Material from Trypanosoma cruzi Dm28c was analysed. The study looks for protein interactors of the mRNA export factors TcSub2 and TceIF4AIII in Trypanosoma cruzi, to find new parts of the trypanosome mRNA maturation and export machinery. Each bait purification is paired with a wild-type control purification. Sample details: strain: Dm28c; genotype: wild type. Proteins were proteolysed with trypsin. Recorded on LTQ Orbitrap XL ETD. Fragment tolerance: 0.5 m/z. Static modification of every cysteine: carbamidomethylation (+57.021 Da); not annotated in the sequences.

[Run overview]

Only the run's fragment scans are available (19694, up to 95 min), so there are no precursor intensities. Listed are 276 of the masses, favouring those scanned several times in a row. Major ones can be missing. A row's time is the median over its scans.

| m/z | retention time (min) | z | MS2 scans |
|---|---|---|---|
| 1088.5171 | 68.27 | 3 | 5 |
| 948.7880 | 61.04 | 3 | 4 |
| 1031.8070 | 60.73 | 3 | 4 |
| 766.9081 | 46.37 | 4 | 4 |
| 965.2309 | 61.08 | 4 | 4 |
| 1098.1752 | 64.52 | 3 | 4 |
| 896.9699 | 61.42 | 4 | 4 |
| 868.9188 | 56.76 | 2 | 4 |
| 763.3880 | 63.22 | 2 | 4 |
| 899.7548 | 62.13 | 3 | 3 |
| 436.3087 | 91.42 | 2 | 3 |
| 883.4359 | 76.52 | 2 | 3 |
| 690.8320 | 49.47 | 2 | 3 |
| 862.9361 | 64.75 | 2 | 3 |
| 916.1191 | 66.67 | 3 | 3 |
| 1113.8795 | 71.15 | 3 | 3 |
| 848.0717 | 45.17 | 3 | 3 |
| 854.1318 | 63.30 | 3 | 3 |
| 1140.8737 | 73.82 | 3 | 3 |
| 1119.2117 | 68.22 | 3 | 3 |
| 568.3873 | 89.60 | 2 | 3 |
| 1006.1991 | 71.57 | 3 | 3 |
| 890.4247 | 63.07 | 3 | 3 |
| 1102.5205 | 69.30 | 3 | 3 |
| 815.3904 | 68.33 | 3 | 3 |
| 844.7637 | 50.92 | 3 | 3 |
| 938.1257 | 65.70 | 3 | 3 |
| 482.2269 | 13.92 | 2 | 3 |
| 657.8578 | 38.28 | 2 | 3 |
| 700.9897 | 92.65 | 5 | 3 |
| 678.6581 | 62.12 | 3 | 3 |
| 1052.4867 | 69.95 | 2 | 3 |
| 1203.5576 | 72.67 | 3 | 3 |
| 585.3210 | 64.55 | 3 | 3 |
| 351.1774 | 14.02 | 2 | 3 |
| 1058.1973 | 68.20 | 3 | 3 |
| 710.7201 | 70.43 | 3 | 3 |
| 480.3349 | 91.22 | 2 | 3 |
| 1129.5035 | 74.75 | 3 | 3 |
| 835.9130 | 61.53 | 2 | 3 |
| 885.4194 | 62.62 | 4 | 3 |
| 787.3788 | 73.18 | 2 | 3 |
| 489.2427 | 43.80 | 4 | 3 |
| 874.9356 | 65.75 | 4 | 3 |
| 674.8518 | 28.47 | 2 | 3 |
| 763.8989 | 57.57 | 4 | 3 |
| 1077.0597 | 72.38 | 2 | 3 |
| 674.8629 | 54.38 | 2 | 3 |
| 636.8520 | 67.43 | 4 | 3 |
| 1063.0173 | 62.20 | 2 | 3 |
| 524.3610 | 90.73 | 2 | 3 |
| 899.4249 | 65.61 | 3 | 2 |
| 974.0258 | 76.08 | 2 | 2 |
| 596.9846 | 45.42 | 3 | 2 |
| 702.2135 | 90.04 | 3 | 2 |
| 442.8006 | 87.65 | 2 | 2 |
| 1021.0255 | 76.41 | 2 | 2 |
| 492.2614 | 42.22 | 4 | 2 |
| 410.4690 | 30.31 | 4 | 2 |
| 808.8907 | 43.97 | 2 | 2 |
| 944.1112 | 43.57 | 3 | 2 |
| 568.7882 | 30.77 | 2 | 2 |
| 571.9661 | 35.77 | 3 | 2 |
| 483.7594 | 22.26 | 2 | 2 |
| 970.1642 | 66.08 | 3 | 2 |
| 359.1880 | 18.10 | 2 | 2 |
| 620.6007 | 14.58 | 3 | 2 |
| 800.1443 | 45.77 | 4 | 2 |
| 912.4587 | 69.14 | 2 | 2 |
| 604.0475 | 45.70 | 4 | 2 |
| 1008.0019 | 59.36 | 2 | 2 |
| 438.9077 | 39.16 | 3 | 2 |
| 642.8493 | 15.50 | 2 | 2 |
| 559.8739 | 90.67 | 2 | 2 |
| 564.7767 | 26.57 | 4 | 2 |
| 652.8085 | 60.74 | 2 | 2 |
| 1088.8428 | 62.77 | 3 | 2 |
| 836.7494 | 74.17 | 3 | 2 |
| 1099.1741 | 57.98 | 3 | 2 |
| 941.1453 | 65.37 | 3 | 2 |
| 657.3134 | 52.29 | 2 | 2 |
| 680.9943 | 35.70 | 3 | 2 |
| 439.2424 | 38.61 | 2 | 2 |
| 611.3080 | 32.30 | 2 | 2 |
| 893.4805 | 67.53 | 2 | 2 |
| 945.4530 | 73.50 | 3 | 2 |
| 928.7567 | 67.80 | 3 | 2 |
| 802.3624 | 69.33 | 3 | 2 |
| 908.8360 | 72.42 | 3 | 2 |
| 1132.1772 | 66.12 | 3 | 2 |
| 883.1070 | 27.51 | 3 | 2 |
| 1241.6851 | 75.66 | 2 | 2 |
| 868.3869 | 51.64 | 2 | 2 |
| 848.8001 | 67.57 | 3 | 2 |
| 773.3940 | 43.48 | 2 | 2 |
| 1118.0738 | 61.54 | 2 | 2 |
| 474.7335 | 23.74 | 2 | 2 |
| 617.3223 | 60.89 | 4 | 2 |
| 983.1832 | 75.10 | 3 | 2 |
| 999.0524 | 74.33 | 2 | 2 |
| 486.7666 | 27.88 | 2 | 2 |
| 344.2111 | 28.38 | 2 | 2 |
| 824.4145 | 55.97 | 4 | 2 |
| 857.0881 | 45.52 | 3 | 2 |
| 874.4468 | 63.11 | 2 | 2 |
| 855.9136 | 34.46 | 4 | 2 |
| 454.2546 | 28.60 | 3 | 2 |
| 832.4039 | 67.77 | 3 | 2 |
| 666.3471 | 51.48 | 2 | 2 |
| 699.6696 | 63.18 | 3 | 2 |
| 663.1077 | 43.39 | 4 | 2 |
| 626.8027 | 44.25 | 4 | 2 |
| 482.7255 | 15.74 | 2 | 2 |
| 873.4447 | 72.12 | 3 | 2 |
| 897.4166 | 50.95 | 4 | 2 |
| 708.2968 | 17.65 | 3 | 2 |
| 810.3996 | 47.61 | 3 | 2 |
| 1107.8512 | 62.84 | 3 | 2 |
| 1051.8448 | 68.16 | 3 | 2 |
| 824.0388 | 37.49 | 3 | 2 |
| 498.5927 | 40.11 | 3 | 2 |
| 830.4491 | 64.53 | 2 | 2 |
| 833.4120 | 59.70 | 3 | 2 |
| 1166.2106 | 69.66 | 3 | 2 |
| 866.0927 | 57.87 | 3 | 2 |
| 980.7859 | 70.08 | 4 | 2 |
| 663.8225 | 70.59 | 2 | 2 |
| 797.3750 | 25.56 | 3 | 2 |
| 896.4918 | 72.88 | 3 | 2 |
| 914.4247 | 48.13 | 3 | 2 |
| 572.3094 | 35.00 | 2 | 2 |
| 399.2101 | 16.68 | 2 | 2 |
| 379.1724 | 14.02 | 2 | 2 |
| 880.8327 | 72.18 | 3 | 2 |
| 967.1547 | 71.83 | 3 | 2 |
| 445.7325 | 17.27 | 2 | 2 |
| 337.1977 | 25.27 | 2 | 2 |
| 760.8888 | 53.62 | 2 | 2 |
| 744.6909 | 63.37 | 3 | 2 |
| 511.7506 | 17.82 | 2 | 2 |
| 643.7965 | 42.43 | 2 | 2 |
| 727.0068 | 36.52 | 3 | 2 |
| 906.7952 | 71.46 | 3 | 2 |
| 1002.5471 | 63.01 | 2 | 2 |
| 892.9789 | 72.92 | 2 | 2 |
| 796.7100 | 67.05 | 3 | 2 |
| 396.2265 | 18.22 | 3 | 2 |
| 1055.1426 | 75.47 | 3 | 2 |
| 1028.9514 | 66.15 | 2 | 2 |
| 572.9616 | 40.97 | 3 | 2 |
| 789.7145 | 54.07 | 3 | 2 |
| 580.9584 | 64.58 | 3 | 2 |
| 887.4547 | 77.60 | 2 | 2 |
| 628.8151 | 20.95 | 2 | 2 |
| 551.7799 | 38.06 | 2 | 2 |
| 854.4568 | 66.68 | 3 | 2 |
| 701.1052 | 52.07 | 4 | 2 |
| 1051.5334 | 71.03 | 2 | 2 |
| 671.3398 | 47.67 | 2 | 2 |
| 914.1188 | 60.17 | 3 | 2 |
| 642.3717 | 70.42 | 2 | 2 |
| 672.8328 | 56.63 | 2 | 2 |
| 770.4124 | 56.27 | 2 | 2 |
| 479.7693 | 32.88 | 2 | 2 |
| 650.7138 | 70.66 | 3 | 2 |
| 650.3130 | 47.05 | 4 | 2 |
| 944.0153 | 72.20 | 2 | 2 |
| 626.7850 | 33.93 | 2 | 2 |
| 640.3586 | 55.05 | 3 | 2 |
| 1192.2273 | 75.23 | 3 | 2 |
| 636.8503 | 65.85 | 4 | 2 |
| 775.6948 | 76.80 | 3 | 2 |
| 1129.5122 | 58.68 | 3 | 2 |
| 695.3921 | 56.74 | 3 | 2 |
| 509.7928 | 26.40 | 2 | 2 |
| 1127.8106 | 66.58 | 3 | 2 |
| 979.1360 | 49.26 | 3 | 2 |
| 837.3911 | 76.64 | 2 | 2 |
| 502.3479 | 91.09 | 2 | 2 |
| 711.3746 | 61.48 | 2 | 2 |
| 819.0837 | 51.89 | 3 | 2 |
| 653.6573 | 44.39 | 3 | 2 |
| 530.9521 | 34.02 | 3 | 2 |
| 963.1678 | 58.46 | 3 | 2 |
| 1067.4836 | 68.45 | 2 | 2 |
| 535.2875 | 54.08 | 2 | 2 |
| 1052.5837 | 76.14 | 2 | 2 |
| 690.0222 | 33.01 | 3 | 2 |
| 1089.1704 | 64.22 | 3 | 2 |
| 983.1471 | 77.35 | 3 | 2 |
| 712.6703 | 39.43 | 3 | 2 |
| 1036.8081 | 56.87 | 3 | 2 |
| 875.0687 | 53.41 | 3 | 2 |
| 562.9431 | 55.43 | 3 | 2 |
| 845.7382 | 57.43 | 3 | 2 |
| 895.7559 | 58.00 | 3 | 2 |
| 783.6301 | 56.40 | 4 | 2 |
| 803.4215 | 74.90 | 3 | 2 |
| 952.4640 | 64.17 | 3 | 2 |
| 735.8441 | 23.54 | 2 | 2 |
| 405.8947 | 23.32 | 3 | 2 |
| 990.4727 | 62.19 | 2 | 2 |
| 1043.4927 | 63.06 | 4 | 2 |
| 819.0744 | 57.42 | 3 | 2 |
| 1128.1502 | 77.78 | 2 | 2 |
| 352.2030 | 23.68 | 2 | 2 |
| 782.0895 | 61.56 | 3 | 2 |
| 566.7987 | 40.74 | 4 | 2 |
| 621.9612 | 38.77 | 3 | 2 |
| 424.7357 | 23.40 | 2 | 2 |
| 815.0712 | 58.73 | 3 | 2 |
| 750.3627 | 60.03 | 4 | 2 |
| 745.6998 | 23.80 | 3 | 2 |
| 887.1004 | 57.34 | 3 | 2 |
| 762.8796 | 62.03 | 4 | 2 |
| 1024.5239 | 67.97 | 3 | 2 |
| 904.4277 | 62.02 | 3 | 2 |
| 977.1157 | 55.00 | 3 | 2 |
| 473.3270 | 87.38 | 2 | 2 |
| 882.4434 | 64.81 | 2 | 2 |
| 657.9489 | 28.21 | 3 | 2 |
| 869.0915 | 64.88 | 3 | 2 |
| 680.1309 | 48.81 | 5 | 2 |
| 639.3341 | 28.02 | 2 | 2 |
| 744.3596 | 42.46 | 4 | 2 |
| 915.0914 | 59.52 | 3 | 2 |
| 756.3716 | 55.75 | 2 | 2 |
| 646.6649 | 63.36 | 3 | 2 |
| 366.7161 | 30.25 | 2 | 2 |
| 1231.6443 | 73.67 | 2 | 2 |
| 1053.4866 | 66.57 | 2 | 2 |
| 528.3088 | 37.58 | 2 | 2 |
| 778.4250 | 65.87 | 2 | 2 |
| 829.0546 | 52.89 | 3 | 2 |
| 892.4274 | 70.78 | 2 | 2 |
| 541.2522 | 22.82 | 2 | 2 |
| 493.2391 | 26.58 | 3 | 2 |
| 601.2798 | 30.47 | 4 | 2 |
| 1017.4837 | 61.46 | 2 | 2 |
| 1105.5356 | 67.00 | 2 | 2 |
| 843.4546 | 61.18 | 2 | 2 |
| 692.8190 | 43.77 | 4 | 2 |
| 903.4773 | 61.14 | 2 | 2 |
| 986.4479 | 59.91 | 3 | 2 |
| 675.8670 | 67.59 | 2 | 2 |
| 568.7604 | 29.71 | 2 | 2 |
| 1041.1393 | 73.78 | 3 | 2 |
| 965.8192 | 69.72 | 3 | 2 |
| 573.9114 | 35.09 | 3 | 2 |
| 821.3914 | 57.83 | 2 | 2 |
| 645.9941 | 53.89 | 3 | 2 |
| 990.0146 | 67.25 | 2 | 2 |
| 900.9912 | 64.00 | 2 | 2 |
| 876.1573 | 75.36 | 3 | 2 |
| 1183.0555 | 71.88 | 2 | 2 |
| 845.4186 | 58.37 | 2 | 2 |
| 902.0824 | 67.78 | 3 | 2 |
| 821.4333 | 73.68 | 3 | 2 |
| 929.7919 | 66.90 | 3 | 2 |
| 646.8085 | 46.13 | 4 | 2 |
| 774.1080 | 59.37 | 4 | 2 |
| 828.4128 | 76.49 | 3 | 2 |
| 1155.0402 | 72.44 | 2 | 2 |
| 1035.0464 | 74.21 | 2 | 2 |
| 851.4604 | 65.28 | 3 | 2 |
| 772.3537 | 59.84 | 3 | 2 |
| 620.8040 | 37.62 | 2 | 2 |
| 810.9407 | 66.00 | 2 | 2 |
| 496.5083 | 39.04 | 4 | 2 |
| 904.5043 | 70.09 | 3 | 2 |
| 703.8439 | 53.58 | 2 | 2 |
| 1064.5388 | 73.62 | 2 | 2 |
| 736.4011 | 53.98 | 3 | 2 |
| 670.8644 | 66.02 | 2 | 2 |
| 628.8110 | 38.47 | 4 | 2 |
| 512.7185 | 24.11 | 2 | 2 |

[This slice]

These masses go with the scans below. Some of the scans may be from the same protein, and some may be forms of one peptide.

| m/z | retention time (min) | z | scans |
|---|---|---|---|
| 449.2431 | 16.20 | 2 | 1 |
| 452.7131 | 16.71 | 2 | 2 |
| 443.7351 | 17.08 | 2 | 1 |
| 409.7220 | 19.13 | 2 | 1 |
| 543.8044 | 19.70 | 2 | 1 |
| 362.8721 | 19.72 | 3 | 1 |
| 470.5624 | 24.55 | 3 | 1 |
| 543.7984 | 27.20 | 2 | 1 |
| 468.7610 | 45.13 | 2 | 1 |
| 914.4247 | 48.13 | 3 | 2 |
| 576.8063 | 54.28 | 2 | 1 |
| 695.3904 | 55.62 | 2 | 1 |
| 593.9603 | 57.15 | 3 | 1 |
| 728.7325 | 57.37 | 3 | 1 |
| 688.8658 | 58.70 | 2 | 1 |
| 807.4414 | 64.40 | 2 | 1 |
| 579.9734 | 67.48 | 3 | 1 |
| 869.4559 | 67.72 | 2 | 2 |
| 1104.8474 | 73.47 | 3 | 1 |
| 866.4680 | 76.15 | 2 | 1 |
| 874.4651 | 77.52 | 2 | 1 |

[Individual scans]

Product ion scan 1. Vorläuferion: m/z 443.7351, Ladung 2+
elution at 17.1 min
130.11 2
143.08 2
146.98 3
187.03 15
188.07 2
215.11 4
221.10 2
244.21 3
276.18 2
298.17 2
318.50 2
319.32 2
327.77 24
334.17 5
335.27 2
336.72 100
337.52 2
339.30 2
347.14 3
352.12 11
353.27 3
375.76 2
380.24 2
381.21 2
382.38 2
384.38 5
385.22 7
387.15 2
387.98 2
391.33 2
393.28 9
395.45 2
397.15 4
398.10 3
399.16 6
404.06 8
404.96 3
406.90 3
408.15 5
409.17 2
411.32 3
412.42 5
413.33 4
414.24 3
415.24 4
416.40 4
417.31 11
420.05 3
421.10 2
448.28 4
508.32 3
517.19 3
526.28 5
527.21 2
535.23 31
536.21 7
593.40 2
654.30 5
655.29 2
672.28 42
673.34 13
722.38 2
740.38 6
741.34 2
Ion assignments: 146.98 = y1; 187.03 = a2; 215.11 = b2; 327.77 = y6-H2O^2; 334.17 = b3-H2O; 336.72 = y6^2; 347.14 = y3; 352.12 = b3; 353.27 = b3 iso1; 393.28 = y7^2; 448.28 = y4; 517.19 = y5-H2O; 535.23 = y5; 536.21 = y5 iso1; 654.30 = y6-H2O; 672.28 = y6; 673.34 = y6 iso1; 722.38 = b7-H2O; 740.38 = b7; 741.34 = b7 iso1
Leading candidate: TLHSTAEK (99%)
Protein: 40S ribosomal protein S8 (TCDM_07254, V5BJK3)

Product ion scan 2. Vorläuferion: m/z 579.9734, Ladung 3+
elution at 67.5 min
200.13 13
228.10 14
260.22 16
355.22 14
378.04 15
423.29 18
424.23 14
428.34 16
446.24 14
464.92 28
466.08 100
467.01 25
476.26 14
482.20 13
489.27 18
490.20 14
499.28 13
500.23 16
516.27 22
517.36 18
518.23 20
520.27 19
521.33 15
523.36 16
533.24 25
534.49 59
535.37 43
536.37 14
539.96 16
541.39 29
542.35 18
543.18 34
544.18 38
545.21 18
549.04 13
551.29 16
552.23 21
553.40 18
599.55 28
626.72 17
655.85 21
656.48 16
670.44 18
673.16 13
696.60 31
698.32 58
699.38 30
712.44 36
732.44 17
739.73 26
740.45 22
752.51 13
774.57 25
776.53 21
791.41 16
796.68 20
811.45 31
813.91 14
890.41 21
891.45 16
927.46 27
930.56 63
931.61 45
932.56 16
Ion assignments: 260.22 = y2; 423.29 = y3; 428.34 = b5; 523.36 = b6-H2O; 534.49 = y9^2; 541.39 = b6; 599.55 = y10^2; 655.85 = y11^2; 670.44 = b7; 698.32 = y5; 699.38 = y5 iso1; 712.44 = y12^2; 776.53 = y14^2; 796.68 = b15^2; 811.45 = y6; 927.46 = b10
Leading candidate: ADGALLEGAELQFYLK (98%)
Protein: 40S ribosomal protein S8 (TCDM_07254, V5BJK3)

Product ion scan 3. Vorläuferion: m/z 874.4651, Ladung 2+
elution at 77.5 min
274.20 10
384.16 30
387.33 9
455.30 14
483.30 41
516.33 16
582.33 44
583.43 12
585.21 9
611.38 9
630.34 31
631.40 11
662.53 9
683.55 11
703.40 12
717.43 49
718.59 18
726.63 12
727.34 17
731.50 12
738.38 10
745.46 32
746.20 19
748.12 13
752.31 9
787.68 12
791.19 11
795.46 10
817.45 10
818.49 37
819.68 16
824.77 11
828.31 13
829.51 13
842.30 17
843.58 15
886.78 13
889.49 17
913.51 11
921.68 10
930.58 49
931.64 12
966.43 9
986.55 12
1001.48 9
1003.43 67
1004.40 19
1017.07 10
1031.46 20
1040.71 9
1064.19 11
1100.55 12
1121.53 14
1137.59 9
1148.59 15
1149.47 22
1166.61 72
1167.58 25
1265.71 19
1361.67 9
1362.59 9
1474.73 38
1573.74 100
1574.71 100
Ion assignments: 274.20 = y2; 384.16 = b3; 387.33 = y3; 455.30 = a4; 483.30 = b4; 516.33 = y4; 582.33 = b5; 583.43 = b5 iso1; 630.34 = y5; 631.40 = y5 iso1; 717.43 = y6; 718.59 = y6 iso1; 727.34 = b6-H2O; 745.46 = b6; 818.49 = y7; 819.68 = y7 iso1; 889.49 = y8; 913.51 = b8-NH3; 930.58 = b8; 931.64 = b8 iso1; 986.55 = y9-NH3; 1003.43 = y9; 1004.40 = y9 iso1; 1031.46 = b9; 1100.55 = b10-H2O; 1148.59 = y10-H2O; 1166.61 = y10; 1167.58 = y10 iso1; 1265.71 = y11; 1361.67 = b12; 1362.59 = b12 iso1; 1474.73 = b13; 1573.74 = b14; 1574.71 = b14 iso1
Leading candidate: [Acetyl]-ILDVVYNATSNELVR (90%)
Protein: 40S ribosomal protein S8 (TCDM_07254, V5BJK3)

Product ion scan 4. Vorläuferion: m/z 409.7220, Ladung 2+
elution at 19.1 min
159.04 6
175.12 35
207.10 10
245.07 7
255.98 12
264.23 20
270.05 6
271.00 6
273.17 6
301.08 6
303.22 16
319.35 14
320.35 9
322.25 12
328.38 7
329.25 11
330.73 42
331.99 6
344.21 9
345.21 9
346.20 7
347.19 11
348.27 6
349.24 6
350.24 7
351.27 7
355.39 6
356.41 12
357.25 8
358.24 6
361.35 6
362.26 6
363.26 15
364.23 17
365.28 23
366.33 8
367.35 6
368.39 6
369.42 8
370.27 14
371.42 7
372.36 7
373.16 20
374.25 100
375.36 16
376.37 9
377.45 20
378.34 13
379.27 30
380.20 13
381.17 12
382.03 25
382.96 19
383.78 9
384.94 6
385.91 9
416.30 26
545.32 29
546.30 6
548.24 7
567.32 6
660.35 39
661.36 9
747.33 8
Ion assignments: 159.04 = b2; 175.12 = y1; 273.17 = y4^2; 303.22 = y2; 330.73 = y5^2; 374.25 = y6^2; 416.30 = y3; 545.32 = y4; 546.30 = y4 iso1; 660.35 = y5; 661.36 = y5 iso1; 747.33 = y6
Leading candidate: ASDELKR (95%)
Protein: 40S ribosomal protein S8 (TCDM_07254, V5BJK3)

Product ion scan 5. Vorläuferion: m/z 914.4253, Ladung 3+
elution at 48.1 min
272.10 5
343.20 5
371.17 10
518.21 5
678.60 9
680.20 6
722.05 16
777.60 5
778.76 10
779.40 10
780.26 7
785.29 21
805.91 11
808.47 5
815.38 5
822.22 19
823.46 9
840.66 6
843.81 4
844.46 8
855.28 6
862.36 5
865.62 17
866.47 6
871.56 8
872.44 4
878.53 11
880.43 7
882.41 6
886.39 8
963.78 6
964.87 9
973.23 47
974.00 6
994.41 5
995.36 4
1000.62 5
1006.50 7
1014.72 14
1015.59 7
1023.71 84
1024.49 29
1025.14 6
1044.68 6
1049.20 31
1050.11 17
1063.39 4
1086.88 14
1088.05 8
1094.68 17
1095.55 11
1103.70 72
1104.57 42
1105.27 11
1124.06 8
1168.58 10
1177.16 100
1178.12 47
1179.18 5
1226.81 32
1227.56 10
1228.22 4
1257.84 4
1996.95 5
Ion assignments: 371.17 = b3-H2O; 518.21 = b4-H2O; 678.60 = y13^2; 722.05 = y14^2; 778.76 = y15^2; 779.40 = b6-H2O or y22-H2O^3; 785.29 = y22^3; 822.22 = y16^2; 865.62 = y17^2; 871.56 = y8; 872.44 = y8 iso1; 973.23 = y19^2; 994.41 = b8-H2O; 1014.72 = y20-H2O^2; 1023.71 = y20^2; 1094.68 = y21-H2O^2; 1103.70 = y21^2; 1177.16 = y22^2; 1226.81 = y23^2 or b23^2
Leading candidate: ECVFCTNTSSLSVGEQAAVTGRPDR (99%)
Protein: Short chain 3-hydroxyacyl-CoA dehydrogenase (TCDM_04758, V5BPS0)

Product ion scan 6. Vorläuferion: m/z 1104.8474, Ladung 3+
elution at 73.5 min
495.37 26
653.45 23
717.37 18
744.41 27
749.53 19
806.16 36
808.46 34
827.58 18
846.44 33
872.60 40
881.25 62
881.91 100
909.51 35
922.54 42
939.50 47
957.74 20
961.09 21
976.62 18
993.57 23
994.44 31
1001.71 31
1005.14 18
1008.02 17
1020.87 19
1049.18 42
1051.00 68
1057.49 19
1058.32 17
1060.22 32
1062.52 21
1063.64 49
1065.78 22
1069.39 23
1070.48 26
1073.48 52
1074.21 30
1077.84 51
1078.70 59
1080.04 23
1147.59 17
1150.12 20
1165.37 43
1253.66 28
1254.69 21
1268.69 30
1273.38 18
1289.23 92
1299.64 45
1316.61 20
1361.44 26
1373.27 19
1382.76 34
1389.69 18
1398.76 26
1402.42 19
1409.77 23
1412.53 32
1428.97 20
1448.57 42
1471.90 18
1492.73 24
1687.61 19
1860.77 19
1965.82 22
Ion assignments: 495.37 = y4; 808.46 = y7; 846.44 = b8; 872.60 = b17-H2O^2; 881.25 = b17^2; 922.54 = y8; 939.50 = y26^3; 957.74 = b19-H2O^2; 976.62 = y9-NH3; 993.57 = y9; 1049.18 = y29^3; 1253.66 = y11; 1254.69 = y11 iso1; 1409.77 = b27^2; 1448.57 = b14; 1860.77 = b18
Leading candidate: [Gln->pyro-Glu]-QGIESGKYDSDADVQNAVAQM[Oxidation]IANALEYNAK (90%)
Protein: Bromo domain-containing protein (TCDM_14496, V5BPW0)

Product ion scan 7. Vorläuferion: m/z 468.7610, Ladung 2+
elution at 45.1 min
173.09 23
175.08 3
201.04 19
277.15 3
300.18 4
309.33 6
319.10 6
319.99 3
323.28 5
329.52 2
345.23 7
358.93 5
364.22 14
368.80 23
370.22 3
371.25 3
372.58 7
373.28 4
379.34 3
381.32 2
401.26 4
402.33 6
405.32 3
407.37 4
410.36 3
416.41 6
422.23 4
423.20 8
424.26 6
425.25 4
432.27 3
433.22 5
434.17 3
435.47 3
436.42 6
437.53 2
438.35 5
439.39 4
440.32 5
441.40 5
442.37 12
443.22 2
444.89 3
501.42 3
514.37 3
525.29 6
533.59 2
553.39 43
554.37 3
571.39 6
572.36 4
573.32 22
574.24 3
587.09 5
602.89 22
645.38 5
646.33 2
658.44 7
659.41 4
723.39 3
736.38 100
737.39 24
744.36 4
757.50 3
Ion assignments: 173.09 = a2; 175.08 = y1; 201.04 = b2; 345.23 = y3; 364.22 = b3; 368.80 = y6^2; 573.32 = y5; 736.38 = y6; 737.39 = y6 iso1; 744.36 = b7-H2O
Leading candidate: SIYLDVAR (75%); something unlisted (25%)
Protein: Bromo domain-containing protein (TCDM_14496, V5BPW0), if the peptide is right

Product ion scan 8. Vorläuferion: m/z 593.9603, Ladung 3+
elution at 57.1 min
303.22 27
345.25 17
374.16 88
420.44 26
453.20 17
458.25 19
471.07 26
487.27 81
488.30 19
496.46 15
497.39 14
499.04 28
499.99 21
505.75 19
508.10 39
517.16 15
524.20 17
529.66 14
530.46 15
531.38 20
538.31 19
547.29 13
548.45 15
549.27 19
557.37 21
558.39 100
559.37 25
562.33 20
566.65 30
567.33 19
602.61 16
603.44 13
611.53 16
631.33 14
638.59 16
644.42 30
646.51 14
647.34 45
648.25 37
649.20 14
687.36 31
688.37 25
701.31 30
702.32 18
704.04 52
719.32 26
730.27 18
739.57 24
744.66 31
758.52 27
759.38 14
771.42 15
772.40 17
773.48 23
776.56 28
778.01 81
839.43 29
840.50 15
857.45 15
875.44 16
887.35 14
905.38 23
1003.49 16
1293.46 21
Ion assignments: 303.22 = y2; 374.16 = y3; 453.20 = b8^2; 487.27 = y4; 488.30 = y4 iso1; 531.38 = y9^2; 538.31 = b10-H2O^2; 547.29 = b10^2; 558.39 = y5; 559.37 = y5 iso1; 566.65 = y10^2; 631.33 = y11-H2O^2 or b6-NH3; 647.34 = b12^2; 687.36 = y6; 701.31 = b7-H2O; 704.04 = b13^2; 719.32 = b7; 739.57 = b14^2; 771.42 = y7-NH3; 776.56 = y14^2; 857.45 = y8-H2O; 875.44 = y8; 887.35 = b8-H2O; 905.38 = b8; 1293.46 = b12
Leading candidate: LDTGNFAWSTEAIAQR (99%)
Protein: 40S ribosomal protein S8 (TCDM_07254, V5BJK3)

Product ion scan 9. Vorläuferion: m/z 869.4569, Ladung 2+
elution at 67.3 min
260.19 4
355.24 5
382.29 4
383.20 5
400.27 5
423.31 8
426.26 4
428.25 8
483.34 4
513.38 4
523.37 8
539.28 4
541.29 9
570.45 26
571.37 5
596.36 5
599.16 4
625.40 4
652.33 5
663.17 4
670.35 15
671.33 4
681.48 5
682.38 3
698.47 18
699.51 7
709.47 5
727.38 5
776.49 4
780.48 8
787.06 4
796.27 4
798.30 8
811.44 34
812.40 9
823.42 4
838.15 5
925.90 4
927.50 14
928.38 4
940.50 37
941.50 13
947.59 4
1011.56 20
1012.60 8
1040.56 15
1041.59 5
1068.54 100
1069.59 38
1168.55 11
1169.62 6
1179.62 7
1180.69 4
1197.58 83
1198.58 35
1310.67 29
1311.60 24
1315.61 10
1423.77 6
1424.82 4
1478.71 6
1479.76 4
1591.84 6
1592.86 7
The same neutral mass as scan 2, in a different charge state and at about the same time. Shared peaks include scan 2's b6, b7, b10, y2, y3, y5, y6 and y14^2.
Ion assignments: 260.19 = y2; 400.27 = a5; 423.31 = y3; 428.25 = b5; 513.38 = a6; 523.37 = b6-H2O; 541.29 = b6; 570.45 = y4; 571.37 = y4 iso1; 652.33 = b7-H2O; 670.35 = b7; 671.33 = b7 iso1; 698.47 = y5; 699.51 = y5 iso1; 709.47 = b8-H2O; 727.38 = b8; 776.49 = y14^2; 780.48 = b9-H2O; 798.30 = b9; 811.44 = y6; 812.40 = y6 iso1; 927.50 = b10; 928.38 = b10 iso1; 940.50 = y7; 941.50 = y7 iso1; 1011.56 = y8; 1040.56 = b11; 1041.59 = b11 iso1; 1068.54 = y9; 1069.59 = y9 iso1; 1168.55 = b12; 1169.62 = b12 iso1; 1179.62 = y10-H2O; 1180.69 = y10-H2O iso1; 1197.58 = y10; 1198.58 = y10 iso1; 1310.67 = y11; 1311.60 = y11 iso1; 1315.61 = b13; 1423.77 = y12; 1424.82 = y12 iso1; 1478.71 = b14; 1479.76 = b14 iso1; 1591.84 = b15; 1592.86 = b15 iso1
Leading candidate: ADGALLEGAELQFYLK (99%)
Protein: 40S ribosomal protein S8 (TCDM_07254, V5BJK3)

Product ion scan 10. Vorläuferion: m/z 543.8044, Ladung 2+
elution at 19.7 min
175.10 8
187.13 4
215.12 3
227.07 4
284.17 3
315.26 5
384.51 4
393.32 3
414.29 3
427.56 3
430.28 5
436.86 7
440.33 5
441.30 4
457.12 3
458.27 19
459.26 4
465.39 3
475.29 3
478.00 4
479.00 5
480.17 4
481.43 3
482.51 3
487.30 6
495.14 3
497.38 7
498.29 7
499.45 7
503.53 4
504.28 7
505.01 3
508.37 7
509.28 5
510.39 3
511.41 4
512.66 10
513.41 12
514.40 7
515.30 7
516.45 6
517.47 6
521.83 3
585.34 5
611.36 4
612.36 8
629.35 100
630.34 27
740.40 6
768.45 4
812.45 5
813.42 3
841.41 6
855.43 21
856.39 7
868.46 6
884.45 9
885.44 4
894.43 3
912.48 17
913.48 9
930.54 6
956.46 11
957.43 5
Ion assignments: 175.10 = y1; 187.13 = a2; 215.12 = b2; 284.17 = b3-H2O; 430.28 = a4; 440.33 = b4-H2O; 458.27 = b4; 459.26 = b4 iso1; 475.29 = y4; 611.36 = y6-H2O; 612.36 = b6; 629.35 = y6; 630.34 = y6 iso1; 740.40 = b7; 768.45 = y7-NH3; 841.41 = b8; 855.43 = y8-NH3; 856.39 = y8-NH3 iso1; 884.45 = a9; 894.43 = b9-H2O; 912.48 = b9; 913.48 = b9 iso1; 956.46 = y9-NH3; 957.43 = y9-NH3 iso1
Leading candidate: ITSRPGQTAR (99%)
Protein: 40S ribosomal protein S8 (TCDM_07254, V5BJK3)

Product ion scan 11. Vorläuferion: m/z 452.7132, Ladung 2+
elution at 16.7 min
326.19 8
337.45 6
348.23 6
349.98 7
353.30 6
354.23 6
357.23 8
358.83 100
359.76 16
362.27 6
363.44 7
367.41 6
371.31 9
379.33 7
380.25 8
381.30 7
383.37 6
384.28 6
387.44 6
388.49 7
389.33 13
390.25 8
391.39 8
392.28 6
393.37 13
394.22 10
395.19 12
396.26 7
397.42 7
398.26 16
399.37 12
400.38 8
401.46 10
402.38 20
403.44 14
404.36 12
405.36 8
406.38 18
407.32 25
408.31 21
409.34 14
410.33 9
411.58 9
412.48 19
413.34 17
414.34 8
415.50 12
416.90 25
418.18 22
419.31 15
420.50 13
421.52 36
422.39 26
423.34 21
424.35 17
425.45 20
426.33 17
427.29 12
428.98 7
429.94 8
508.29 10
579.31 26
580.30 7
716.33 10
Ion assignments: 326.19 = b3; 358.83 = y6^2; 508.29 = y4; 579.31 = y5; 580.30 = y5 iso1; 716.33 = y6
Leading candidate: TSHAMTEK (95%)
Protein: 40S ribosomal protein S8 (TCDM_07254, V5BJK3)

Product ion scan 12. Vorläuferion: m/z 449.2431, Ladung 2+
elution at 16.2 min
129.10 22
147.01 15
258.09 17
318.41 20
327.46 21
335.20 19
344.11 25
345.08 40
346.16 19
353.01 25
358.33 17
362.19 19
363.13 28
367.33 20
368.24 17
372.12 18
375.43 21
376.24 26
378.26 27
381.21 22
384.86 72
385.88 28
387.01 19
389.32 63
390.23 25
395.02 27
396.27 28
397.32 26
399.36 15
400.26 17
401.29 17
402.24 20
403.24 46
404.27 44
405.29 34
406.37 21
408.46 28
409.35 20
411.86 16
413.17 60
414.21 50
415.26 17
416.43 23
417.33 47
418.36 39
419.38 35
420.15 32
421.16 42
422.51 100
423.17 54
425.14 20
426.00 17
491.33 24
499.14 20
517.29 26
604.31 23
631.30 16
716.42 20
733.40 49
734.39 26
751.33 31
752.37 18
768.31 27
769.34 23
Ion assignments: 129.10 = y1-H2O; 147.01 = y1; 258.09 = y2-H2O; 353.01 = a3; 363.13 = b3-H2O; 381.21 = b3; 384.86 = y6^2; 389.32 = y3; 517.29 = y4; 604.31 = b5-H2O; 751.33 = b6; 752.37 = b6 iso1; 768.31 = y6
Leading candidate: ENHKIEK (75%); something unlisted (25%)
Protein: 40S ribosomal protein S8 (TCDM_07254, V5BJK3), if the peptide is right

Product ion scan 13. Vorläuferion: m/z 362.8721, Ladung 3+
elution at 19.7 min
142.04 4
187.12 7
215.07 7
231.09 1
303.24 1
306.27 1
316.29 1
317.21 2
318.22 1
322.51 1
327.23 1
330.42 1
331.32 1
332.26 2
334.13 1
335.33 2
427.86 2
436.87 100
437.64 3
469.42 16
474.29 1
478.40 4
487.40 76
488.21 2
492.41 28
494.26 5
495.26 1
Ion assignments: 187.12 = a2; 215.07 = b2; 427.86 = y8-H2O^2; 436.87 = y8^2; 478.40 = y9-H2O^2; 487.40 = y9^2
Leading candidate: ITSRPGQTAR (90%)
Protein: 40S ribosomal protein S8 (TCDM_07254, V5BJK3)

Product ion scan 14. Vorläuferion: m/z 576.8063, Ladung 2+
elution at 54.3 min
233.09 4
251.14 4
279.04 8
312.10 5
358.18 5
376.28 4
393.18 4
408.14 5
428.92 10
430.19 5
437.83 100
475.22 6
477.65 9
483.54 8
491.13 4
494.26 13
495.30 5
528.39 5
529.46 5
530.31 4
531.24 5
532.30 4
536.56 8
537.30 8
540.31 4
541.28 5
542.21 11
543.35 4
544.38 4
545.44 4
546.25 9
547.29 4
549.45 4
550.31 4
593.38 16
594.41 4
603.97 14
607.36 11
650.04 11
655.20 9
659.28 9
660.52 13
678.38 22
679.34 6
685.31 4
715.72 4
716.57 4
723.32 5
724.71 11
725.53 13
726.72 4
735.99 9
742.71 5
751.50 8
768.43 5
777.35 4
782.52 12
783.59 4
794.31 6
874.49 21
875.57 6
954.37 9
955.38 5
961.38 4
Ion assignments: 251.14 = a2; 279.04 = b2; 358.18 = b3-H2O; 393.18 = y3; 428.92 = y8-H2O^2; 437.83 = y8^2; 475.22 = b4; 494.26 = y4; 546.25 = b5; 547.29 = b5 iso1; 607.36 = y5; 659.28 = b6; 678.38 = y6; 679.34 = y6 iso1; 777.35 = y7; 874.49 = y8; 875.57 = y8 iso1
Leading candidate: YDPVALTFAR (99%)
Protein: Putative monoglyceride lipase (C4B63_44g161, A0A2V2V4M6)

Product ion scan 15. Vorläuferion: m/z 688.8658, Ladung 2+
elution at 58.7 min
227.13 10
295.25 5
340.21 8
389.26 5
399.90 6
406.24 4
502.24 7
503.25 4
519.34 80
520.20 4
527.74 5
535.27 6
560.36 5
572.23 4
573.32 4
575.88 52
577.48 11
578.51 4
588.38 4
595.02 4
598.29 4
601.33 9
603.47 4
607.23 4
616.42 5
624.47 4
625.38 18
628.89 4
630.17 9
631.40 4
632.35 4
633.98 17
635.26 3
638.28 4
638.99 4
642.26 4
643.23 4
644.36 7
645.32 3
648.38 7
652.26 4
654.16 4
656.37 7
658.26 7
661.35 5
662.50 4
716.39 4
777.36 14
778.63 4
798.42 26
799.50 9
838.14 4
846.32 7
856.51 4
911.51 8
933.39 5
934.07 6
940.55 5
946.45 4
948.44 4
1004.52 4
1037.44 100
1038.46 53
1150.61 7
Ion assignments: 227.13 = b2; 340.21 = b3; 406.24 = y3; 519.34 = y8^2; 535.27 = y4; 575.88 = y9^2; 630.17 = y5-H2O; 648.38 = y5; 777.36 = y6; 940.55 = y7; 1037.44 = y8; 1038.46 = y8 iso1; 1150.61 = y9
Leading candidate: LLIPYELEACR (99%)
Protein: Short chain 3-hydroxyacyl-CoA dehydrogenase (TCDM_04758, V5BPS0)

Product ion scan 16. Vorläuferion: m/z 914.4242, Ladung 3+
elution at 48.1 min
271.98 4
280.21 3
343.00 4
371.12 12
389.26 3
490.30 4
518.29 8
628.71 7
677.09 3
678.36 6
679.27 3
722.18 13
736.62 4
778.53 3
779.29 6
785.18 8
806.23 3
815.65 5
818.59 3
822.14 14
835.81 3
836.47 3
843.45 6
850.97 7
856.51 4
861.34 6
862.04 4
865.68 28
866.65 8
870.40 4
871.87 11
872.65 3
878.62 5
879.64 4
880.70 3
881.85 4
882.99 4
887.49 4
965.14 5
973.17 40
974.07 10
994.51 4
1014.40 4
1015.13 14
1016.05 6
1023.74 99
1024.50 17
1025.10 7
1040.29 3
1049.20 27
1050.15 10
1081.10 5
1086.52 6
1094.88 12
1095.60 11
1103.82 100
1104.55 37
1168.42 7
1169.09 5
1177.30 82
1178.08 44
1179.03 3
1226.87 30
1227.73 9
The same precursor as scan 5 and at about the same time. The peaks in common include scan 5's y14^2, y15^2, y16^2, y17^2, y19^2, y20^2, y21^2 and y22^2.
Ion assignments: 371.12 = b3-H2O; 389.26 = b3; 518.29 = b4-H2O; 722.18 = y14^2; 778.53 = y15^2; 822.14 = y16^2; 836.47 = b15^2; 865.68 = y17^2; 973.17 = y19^2; 1023.74 = y20^2; 1094.88 = y21-H2O^2 or y21-NH3^2; 1103.82 = y21^2; 1177.30 = y22^2; 1226.87 = y23^2 or b23^2
Leading candidate: ECVFCTNTSSLSVGEQAAVTGRPDR (99%)
Protein: Short chain 3-hydroxyacyl-CoA dehydrogenase (TCDM_04758, V5BPS0)

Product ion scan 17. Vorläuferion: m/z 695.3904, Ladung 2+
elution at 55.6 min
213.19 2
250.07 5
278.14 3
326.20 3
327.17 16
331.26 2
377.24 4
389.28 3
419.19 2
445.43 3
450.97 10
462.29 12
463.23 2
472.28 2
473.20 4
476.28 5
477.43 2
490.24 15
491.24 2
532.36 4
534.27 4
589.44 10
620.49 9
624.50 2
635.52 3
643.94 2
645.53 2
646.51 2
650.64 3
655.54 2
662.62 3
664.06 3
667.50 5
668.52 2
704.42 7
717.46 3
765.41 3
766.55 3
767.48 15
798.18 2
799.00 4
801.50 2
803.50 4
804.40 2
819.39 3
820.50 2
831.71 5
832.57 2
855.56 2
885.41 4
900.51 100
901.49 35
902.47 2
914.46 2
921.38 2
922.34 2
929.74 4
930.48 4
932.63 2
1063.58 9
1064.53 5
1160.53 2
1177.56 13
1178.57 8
Ion assignments: 213.19 = b2; 327.17 = b3; 389.28 = y3; 450.97 = y8^2; 462.29 = a4; 472.28 = b4-H2O; 473.20 = b4-NH3; 476.28 = y4; 477.43 = y4 iso1; 490.24 = b4; 491.24 = b4 iso1; 532.36 = y9^2; 589.44 = y5 or y10^2; 704.42 = y6; 801.50 = b7; 803.50 = y7; 804.40 = y7 iso1; 900.51 = y8; 901.49 = y8 iso1; 914.46 = b8; 1063.58 = y9; 1064.53 = y9 iso1; 1177.56 = y10; 1178.57 = y10 iso1
Leading candidate: VINYPVDLSTIR (99%)
Protein: Bromo domain-containing protein (TCDM_14496, V5BPW0)

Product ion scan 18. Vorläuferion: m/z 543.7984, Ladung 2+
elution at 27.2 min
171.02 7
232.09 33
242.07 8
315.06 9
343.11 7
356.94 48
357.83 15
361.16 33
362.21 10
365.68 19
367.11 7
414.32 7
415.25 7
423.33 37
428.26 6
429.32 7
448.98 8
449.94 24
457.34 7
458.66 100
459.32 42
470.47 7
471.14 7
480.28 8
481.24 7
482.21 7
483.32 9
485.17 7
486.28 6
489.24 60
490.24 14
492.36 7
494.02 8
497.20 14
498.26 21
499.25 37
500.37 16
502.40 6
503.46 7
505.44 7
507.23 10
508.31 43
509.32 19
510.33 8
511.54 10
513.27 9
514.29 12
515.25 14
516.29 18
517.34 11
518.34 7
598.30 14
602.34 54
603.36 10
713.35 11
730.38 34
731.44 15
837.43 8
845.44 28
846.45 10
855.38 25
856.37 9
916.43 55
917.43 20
Ion assignments: 171.02 = b2; 232.09 = y2; 242.07 = b3; 343.11 = y3-H2O; 361.16 = y3; 362.21 = y3 iso1; 365.68 = y6^2; 423.33 = y7^2; 458.66 = y8^2; 471.14 = y4-H2O; 485.17 = b5; 489.24 = y4; 490.24 = y4 iso1; 508.31 = y9^2; 598.30 = b6; 602.34 = y5; 603.36 = y5 iso1; 713.35 = y6-NH3; 730.38 = y6; 731.44 = y6 iso1; 837.43 = b8-H2O; 845.44 = y7; 846.45 = y7 iso1; 855.38 = b8; 856.37 = b8 iso1; 916.43 = y8; 917.43 = y8 iso1
Leading candidate: AVADQLKEGR (99%)
Protein: 40S ribosomal protein S8 (TCDM_07254, V5BJK3)

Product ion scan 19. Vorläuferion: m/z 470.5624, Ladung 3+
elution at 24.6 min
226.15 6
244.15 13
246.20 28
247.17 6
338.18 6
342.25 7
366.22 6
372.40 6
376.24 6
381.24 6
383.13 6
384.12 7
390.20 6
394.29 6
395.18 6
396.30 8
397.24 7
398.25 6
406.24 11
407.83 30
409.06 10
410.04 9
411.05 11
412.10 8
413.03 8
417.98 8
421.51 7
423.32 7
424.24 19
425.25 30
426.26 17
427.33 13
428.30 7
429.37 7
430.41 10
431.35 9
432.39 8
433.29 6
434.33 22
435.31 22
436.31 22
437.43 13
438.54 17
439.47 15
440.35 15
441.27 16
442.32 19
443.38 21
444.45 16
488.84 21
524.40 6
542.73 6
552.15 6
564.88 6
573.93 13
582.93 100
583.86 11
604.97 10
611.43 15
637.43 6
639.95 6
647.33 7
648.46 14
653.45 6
Ion assignments: 246.20 = y2; 407.83 = y10^3; 524.40 = y4; 542.73 = y9^2; 582.93 = b10^2; 611.43 = y10^2
Leading candidate: TSHAMTEKYDVK (95%)
Protein: 40S ribosomal protein S8 (TCDM_07254, V5BJK3)

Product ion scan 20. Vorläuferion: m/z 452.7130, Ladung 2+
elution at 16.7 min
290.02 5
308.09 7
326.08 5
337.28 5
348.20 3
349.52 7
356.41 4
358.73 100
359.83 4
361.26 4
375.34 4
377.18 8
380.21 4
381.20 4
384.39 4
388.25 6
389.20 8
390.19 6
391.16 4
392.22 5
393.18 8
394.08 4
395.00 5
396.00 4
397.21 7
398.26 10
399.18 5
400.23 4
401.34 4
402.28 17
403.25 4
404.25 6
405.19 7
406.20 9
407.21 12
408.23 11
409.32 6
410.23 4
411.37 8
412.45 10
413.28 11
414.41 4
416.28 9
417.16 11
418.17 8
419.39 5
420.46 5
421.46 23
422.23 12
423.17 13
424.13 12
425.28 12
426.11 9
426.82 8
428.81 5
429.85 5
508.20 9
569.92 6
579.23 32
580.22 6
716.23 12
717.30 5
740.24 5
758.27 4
Same precursor as scan 11 and at about the same time. Shared peaks include scan 11's b3, y4, y5, y6 and y6^2.
Ion assignments: 308.09 = b3-H2O; 326.08 = b3; 358.73 = y6^2; 377.18 = y3; 397.21 = b4; 402.28 = y7^2; 508.20 = y4; 579.23 = y5; 580.22 = y5 iso1; 716.23 = y6; 717.30 = y6 iso1; 740.24 = b7-H2O; 758.27 = b7
Leading candidate: TSHAMTEK (99%)
Protein: 40S ribosomal protein S8 (TCDM_07254, V5BJK3)

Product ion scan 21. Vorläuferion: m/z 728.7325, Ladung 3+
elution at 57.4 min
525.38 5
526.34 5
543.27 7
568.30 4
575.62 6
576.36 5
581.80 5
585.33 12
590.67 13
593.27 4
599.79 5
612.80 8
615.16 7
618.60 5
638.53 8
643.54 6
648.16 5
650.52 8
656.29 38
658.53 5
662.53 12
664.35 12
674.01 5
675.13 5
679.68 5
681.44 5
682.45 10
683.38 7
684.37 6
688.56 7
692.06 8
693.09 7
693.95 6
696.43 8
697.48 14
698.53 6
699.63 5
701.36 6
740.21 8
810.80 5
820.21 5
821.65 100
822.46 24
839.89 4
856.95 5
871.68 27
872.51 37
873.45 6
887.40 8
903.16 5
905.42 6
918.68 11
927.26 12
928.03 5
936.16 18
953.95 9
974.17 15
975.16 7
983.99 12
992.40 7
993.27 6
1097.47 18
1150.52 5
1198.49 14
Ion assignments: 543.27 = b5; 638.53 = y11^2; 656.29 = y18-H2O^3; 821.65 = y15^2; 936.16 = y17^2
Leading candidate: SILQTPVVAPAISSHYFPTR (70%); something unlisted (30%)
Protein: Serine/threonine-protein phosphatase (TCDM_05020, V5BP95), if the peptide is right

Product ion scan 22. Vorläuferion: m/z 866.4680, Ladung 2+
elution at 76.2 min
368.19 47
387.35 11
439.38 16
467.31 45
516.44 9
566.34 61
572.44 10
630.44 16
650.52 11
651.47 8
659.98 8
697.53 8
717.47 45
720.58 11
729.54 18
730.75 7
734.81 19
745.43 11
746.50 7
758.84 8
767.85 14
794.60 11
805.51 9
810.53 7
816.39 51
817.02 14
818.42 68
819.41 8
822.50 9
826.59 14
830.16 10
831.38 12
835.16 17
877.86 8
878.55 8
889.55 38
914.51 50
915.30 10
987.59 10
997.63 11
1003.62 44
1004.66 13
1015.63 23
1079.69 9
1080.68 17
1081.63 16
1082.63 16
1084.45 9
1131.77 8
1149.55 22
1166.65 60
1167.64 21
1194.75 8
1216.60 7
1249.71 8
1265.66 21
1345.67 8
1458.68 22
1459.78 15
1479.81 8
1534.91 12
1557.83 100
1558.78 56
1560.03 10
Compared with scan 3, this peptide measures about 15.99 Da lighter. The peaks in common include scan 3's y4, y5, y6, y7, y8, y9, y10 and y11. Moved by the same mass: that scan's b3 to 368.19, b4 to 467.31, b5 to 566.34, b6 to 729.54, b8 to 914.51.
Ion assignments: 368.19 = b3; 387.35 = y3; 439.38 = a4; 467.31 = b4; 516.44 = y4; 566.34 = b5; 630.44 = y5; 717.47 = y6; 729.54 = b6; 818.42 = y7; 819.41 = y7 iso1; 826.59 = b7-NH3; 889.55 = y8; 914.51 = b8; 987.59 = a9; 997.63 = b9-H2O; 1003.62 = y9; 1004.66 = y9 iso1; 1015.63 = b9; 1084.45 = b10-H2O; 1149.55 = y10-NH3; 1166.65 = y10; 1167.64 = y10 iso1; 1216.60 = b11; 1265.66 = y11; 1345.67 = b12; 1458.68 = b13; 1459.78 = b13 iso1; 1479.81 = y13; 1557.83 = b14; 1558.78 = b14 iso1
Leading candidate: [Delta:H(2)C(2)]-ILDVVYNATSNELVR (90%)
Protein: 40S ribosomal protein S8 (TCDM_07254, V5BJK3)

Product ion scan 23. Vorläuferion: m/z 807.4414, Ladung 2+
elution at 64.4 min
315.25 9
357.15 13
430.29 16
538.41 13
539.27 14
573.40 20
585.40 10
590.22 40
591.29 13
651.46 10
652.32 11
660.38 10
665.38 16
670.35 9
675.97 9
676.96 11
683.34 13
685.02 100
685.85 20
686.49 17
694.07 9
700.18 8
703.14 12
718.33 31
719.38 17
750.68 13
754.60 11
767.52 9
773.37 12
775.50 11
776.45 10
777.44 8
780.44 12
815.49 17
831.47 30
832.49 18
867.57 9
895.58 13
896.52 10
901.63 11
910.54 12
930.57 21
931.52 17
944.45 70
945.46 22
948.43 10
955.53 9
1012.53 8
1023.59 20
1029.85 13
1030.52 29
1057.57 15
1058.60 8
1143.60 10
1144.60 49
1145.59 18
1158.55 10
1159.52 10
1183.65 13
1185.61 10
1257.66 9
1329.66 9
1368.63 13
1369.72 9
Ion assignments: 357.15 = b3; 539.27 = b5-H2O; 573.40 = y5; 652.32 = b6-H2O; 670.35 = b6; 686.49 = y6; 815.49 = y7; 944.45 = y8; 945.46 = y8 iso1; 1023.59 = b9-H2O; 1057.57 = y9; 1058.60 = y9 iso1; 1144.60 = y10; 1145.59 = y10 iso1; 1257.66 = y11; 1368.63 = b12; 1369.72 = b12 iso1
Leading candidate: IDQISIEELDIVAR (99%)
Protein: Developmentally regulated GTP-binding protein (TCDM_06584, V5BKY5)

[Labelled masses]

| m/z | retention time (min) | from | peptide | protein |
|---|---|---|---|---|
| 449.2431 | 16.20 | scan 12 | ENHKIEK (uncertain) | 40S ribosomal protein S8 (V5BJK3), if the peptide is right |
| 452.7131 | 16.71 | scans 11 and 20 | TSHAMTEK | 40S ribosomal protein S8 (V5BJK3) |
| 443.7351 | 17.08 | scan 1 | TLHSTAEK | 40S ribosomal protein S8 (V5BJK3) |
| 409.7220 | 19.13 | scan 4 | ASDELKR | 40S ribosomal protein S8 (V5BJK3) |
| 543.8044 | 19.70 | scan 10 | ITSRPGQTAR | 40S ribosomal protein S8 (V5BJK3) |
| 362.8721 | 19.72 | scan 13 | ITSRPGQTAR | 40S ribosomal protein S8 (V5BJK3) |
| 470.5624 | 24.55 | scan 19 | TSHAMTEKYDVK | 40S ribosomal protein S8 (V5BJK3) |
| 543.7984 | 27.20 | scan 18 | AVADQLKEGR | 40S ribosomal protein S8 (V5BJK3) |
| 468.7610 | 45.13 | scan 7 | SIYLDVAR (uncertain) | Bromo domain-containing protein (V5BPW0), if the peptide is right |
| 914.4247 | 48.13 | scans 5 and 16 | ECVFCTNTSSLSVGEQAAVTGRPDR | Short chain 3-hydroxyacyl-CoA dehydrogenase (V5BPS0) |
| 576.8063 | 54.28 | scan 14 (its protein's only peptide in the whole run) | YDPVALTFAR | Putative monoglyceride lipase (A0A2V2V4M6) (rests on one peptide) |
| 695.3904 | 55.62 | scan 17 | VINYPVDLSTIR | Bromo domain-containing protein (V5BPW0) |
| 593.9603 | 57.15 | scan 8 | LDTGNFAWSTEAIAQR | 40S ribosomal protein S8 (V5BJK3) |
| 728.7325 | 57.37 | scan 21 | SILQTPVVAPAISSHYFPTR (uncertain) | Serine/threonine-protein phosphatase (V5BP95), if the peptide is right |
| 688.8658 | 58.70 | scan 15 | LLIPYELEACR | Short chain 3-hydroxyacyl-CoA dehydrogenase (V5BPS0) |
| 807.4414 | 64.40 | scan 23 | IDQISIEELDIVAR | Developmentally regulated GTP-binding protein (V5BKY5) |
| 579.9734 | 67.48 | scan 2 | ADGALLEGAELQFYLK | 40S ribosomal protein S8 (V5BJK3) |
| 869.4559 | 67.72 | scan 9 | ADGALLEGAELQFYLK | 40S ribosomal protein S8 (V5BJK3) |
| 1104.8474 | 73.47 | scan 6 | [Gln->pyro-Glu]-QGIESGKYDSDADVQNAVAQM[Oxidation]IANALEYNAK | Bromo domain-containing protein (V5BPW0) |
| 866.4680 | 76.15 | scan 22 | [Delta:H(2)C(2)]-ILDVVYNATSNELVR | 40S ribosomal protein S8 (V5BJK3) |
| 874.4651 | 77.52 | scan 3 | [Acetyl]-ILDVVYNATSNELVR | 40S ribosomal protein S8 (V5BJK3) |

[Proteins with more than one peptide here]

- Scans 1, 2, 3, 4, 8, 9, 10, 11, 13, 18, 19, 20 and 22: 9 peptides of 40S ribosomal protein S8 (TCDM_07254, V5BJK3). These scans cover residues 95-110, 113-127, 164-171, 177-188, 190-196, 210-219 and 224-249 of its 256 residues. Scan 12 may belong here too.
- Scans 5, 15 and 16: 2 peptides of Short chain 3-hydroxyacyl-CoA dehydrogenase (TCDM_04758, V5BPS0). These scans cover residues 146-170 and 227-237 of its 320 residues.
- Scans 6 and 17: 2 peptides of Bromo domain-containing protein (TCDM_14496, V5BPW0). These scans cover residues 46-88 of its 224 residues. Scan 7 may belong here too.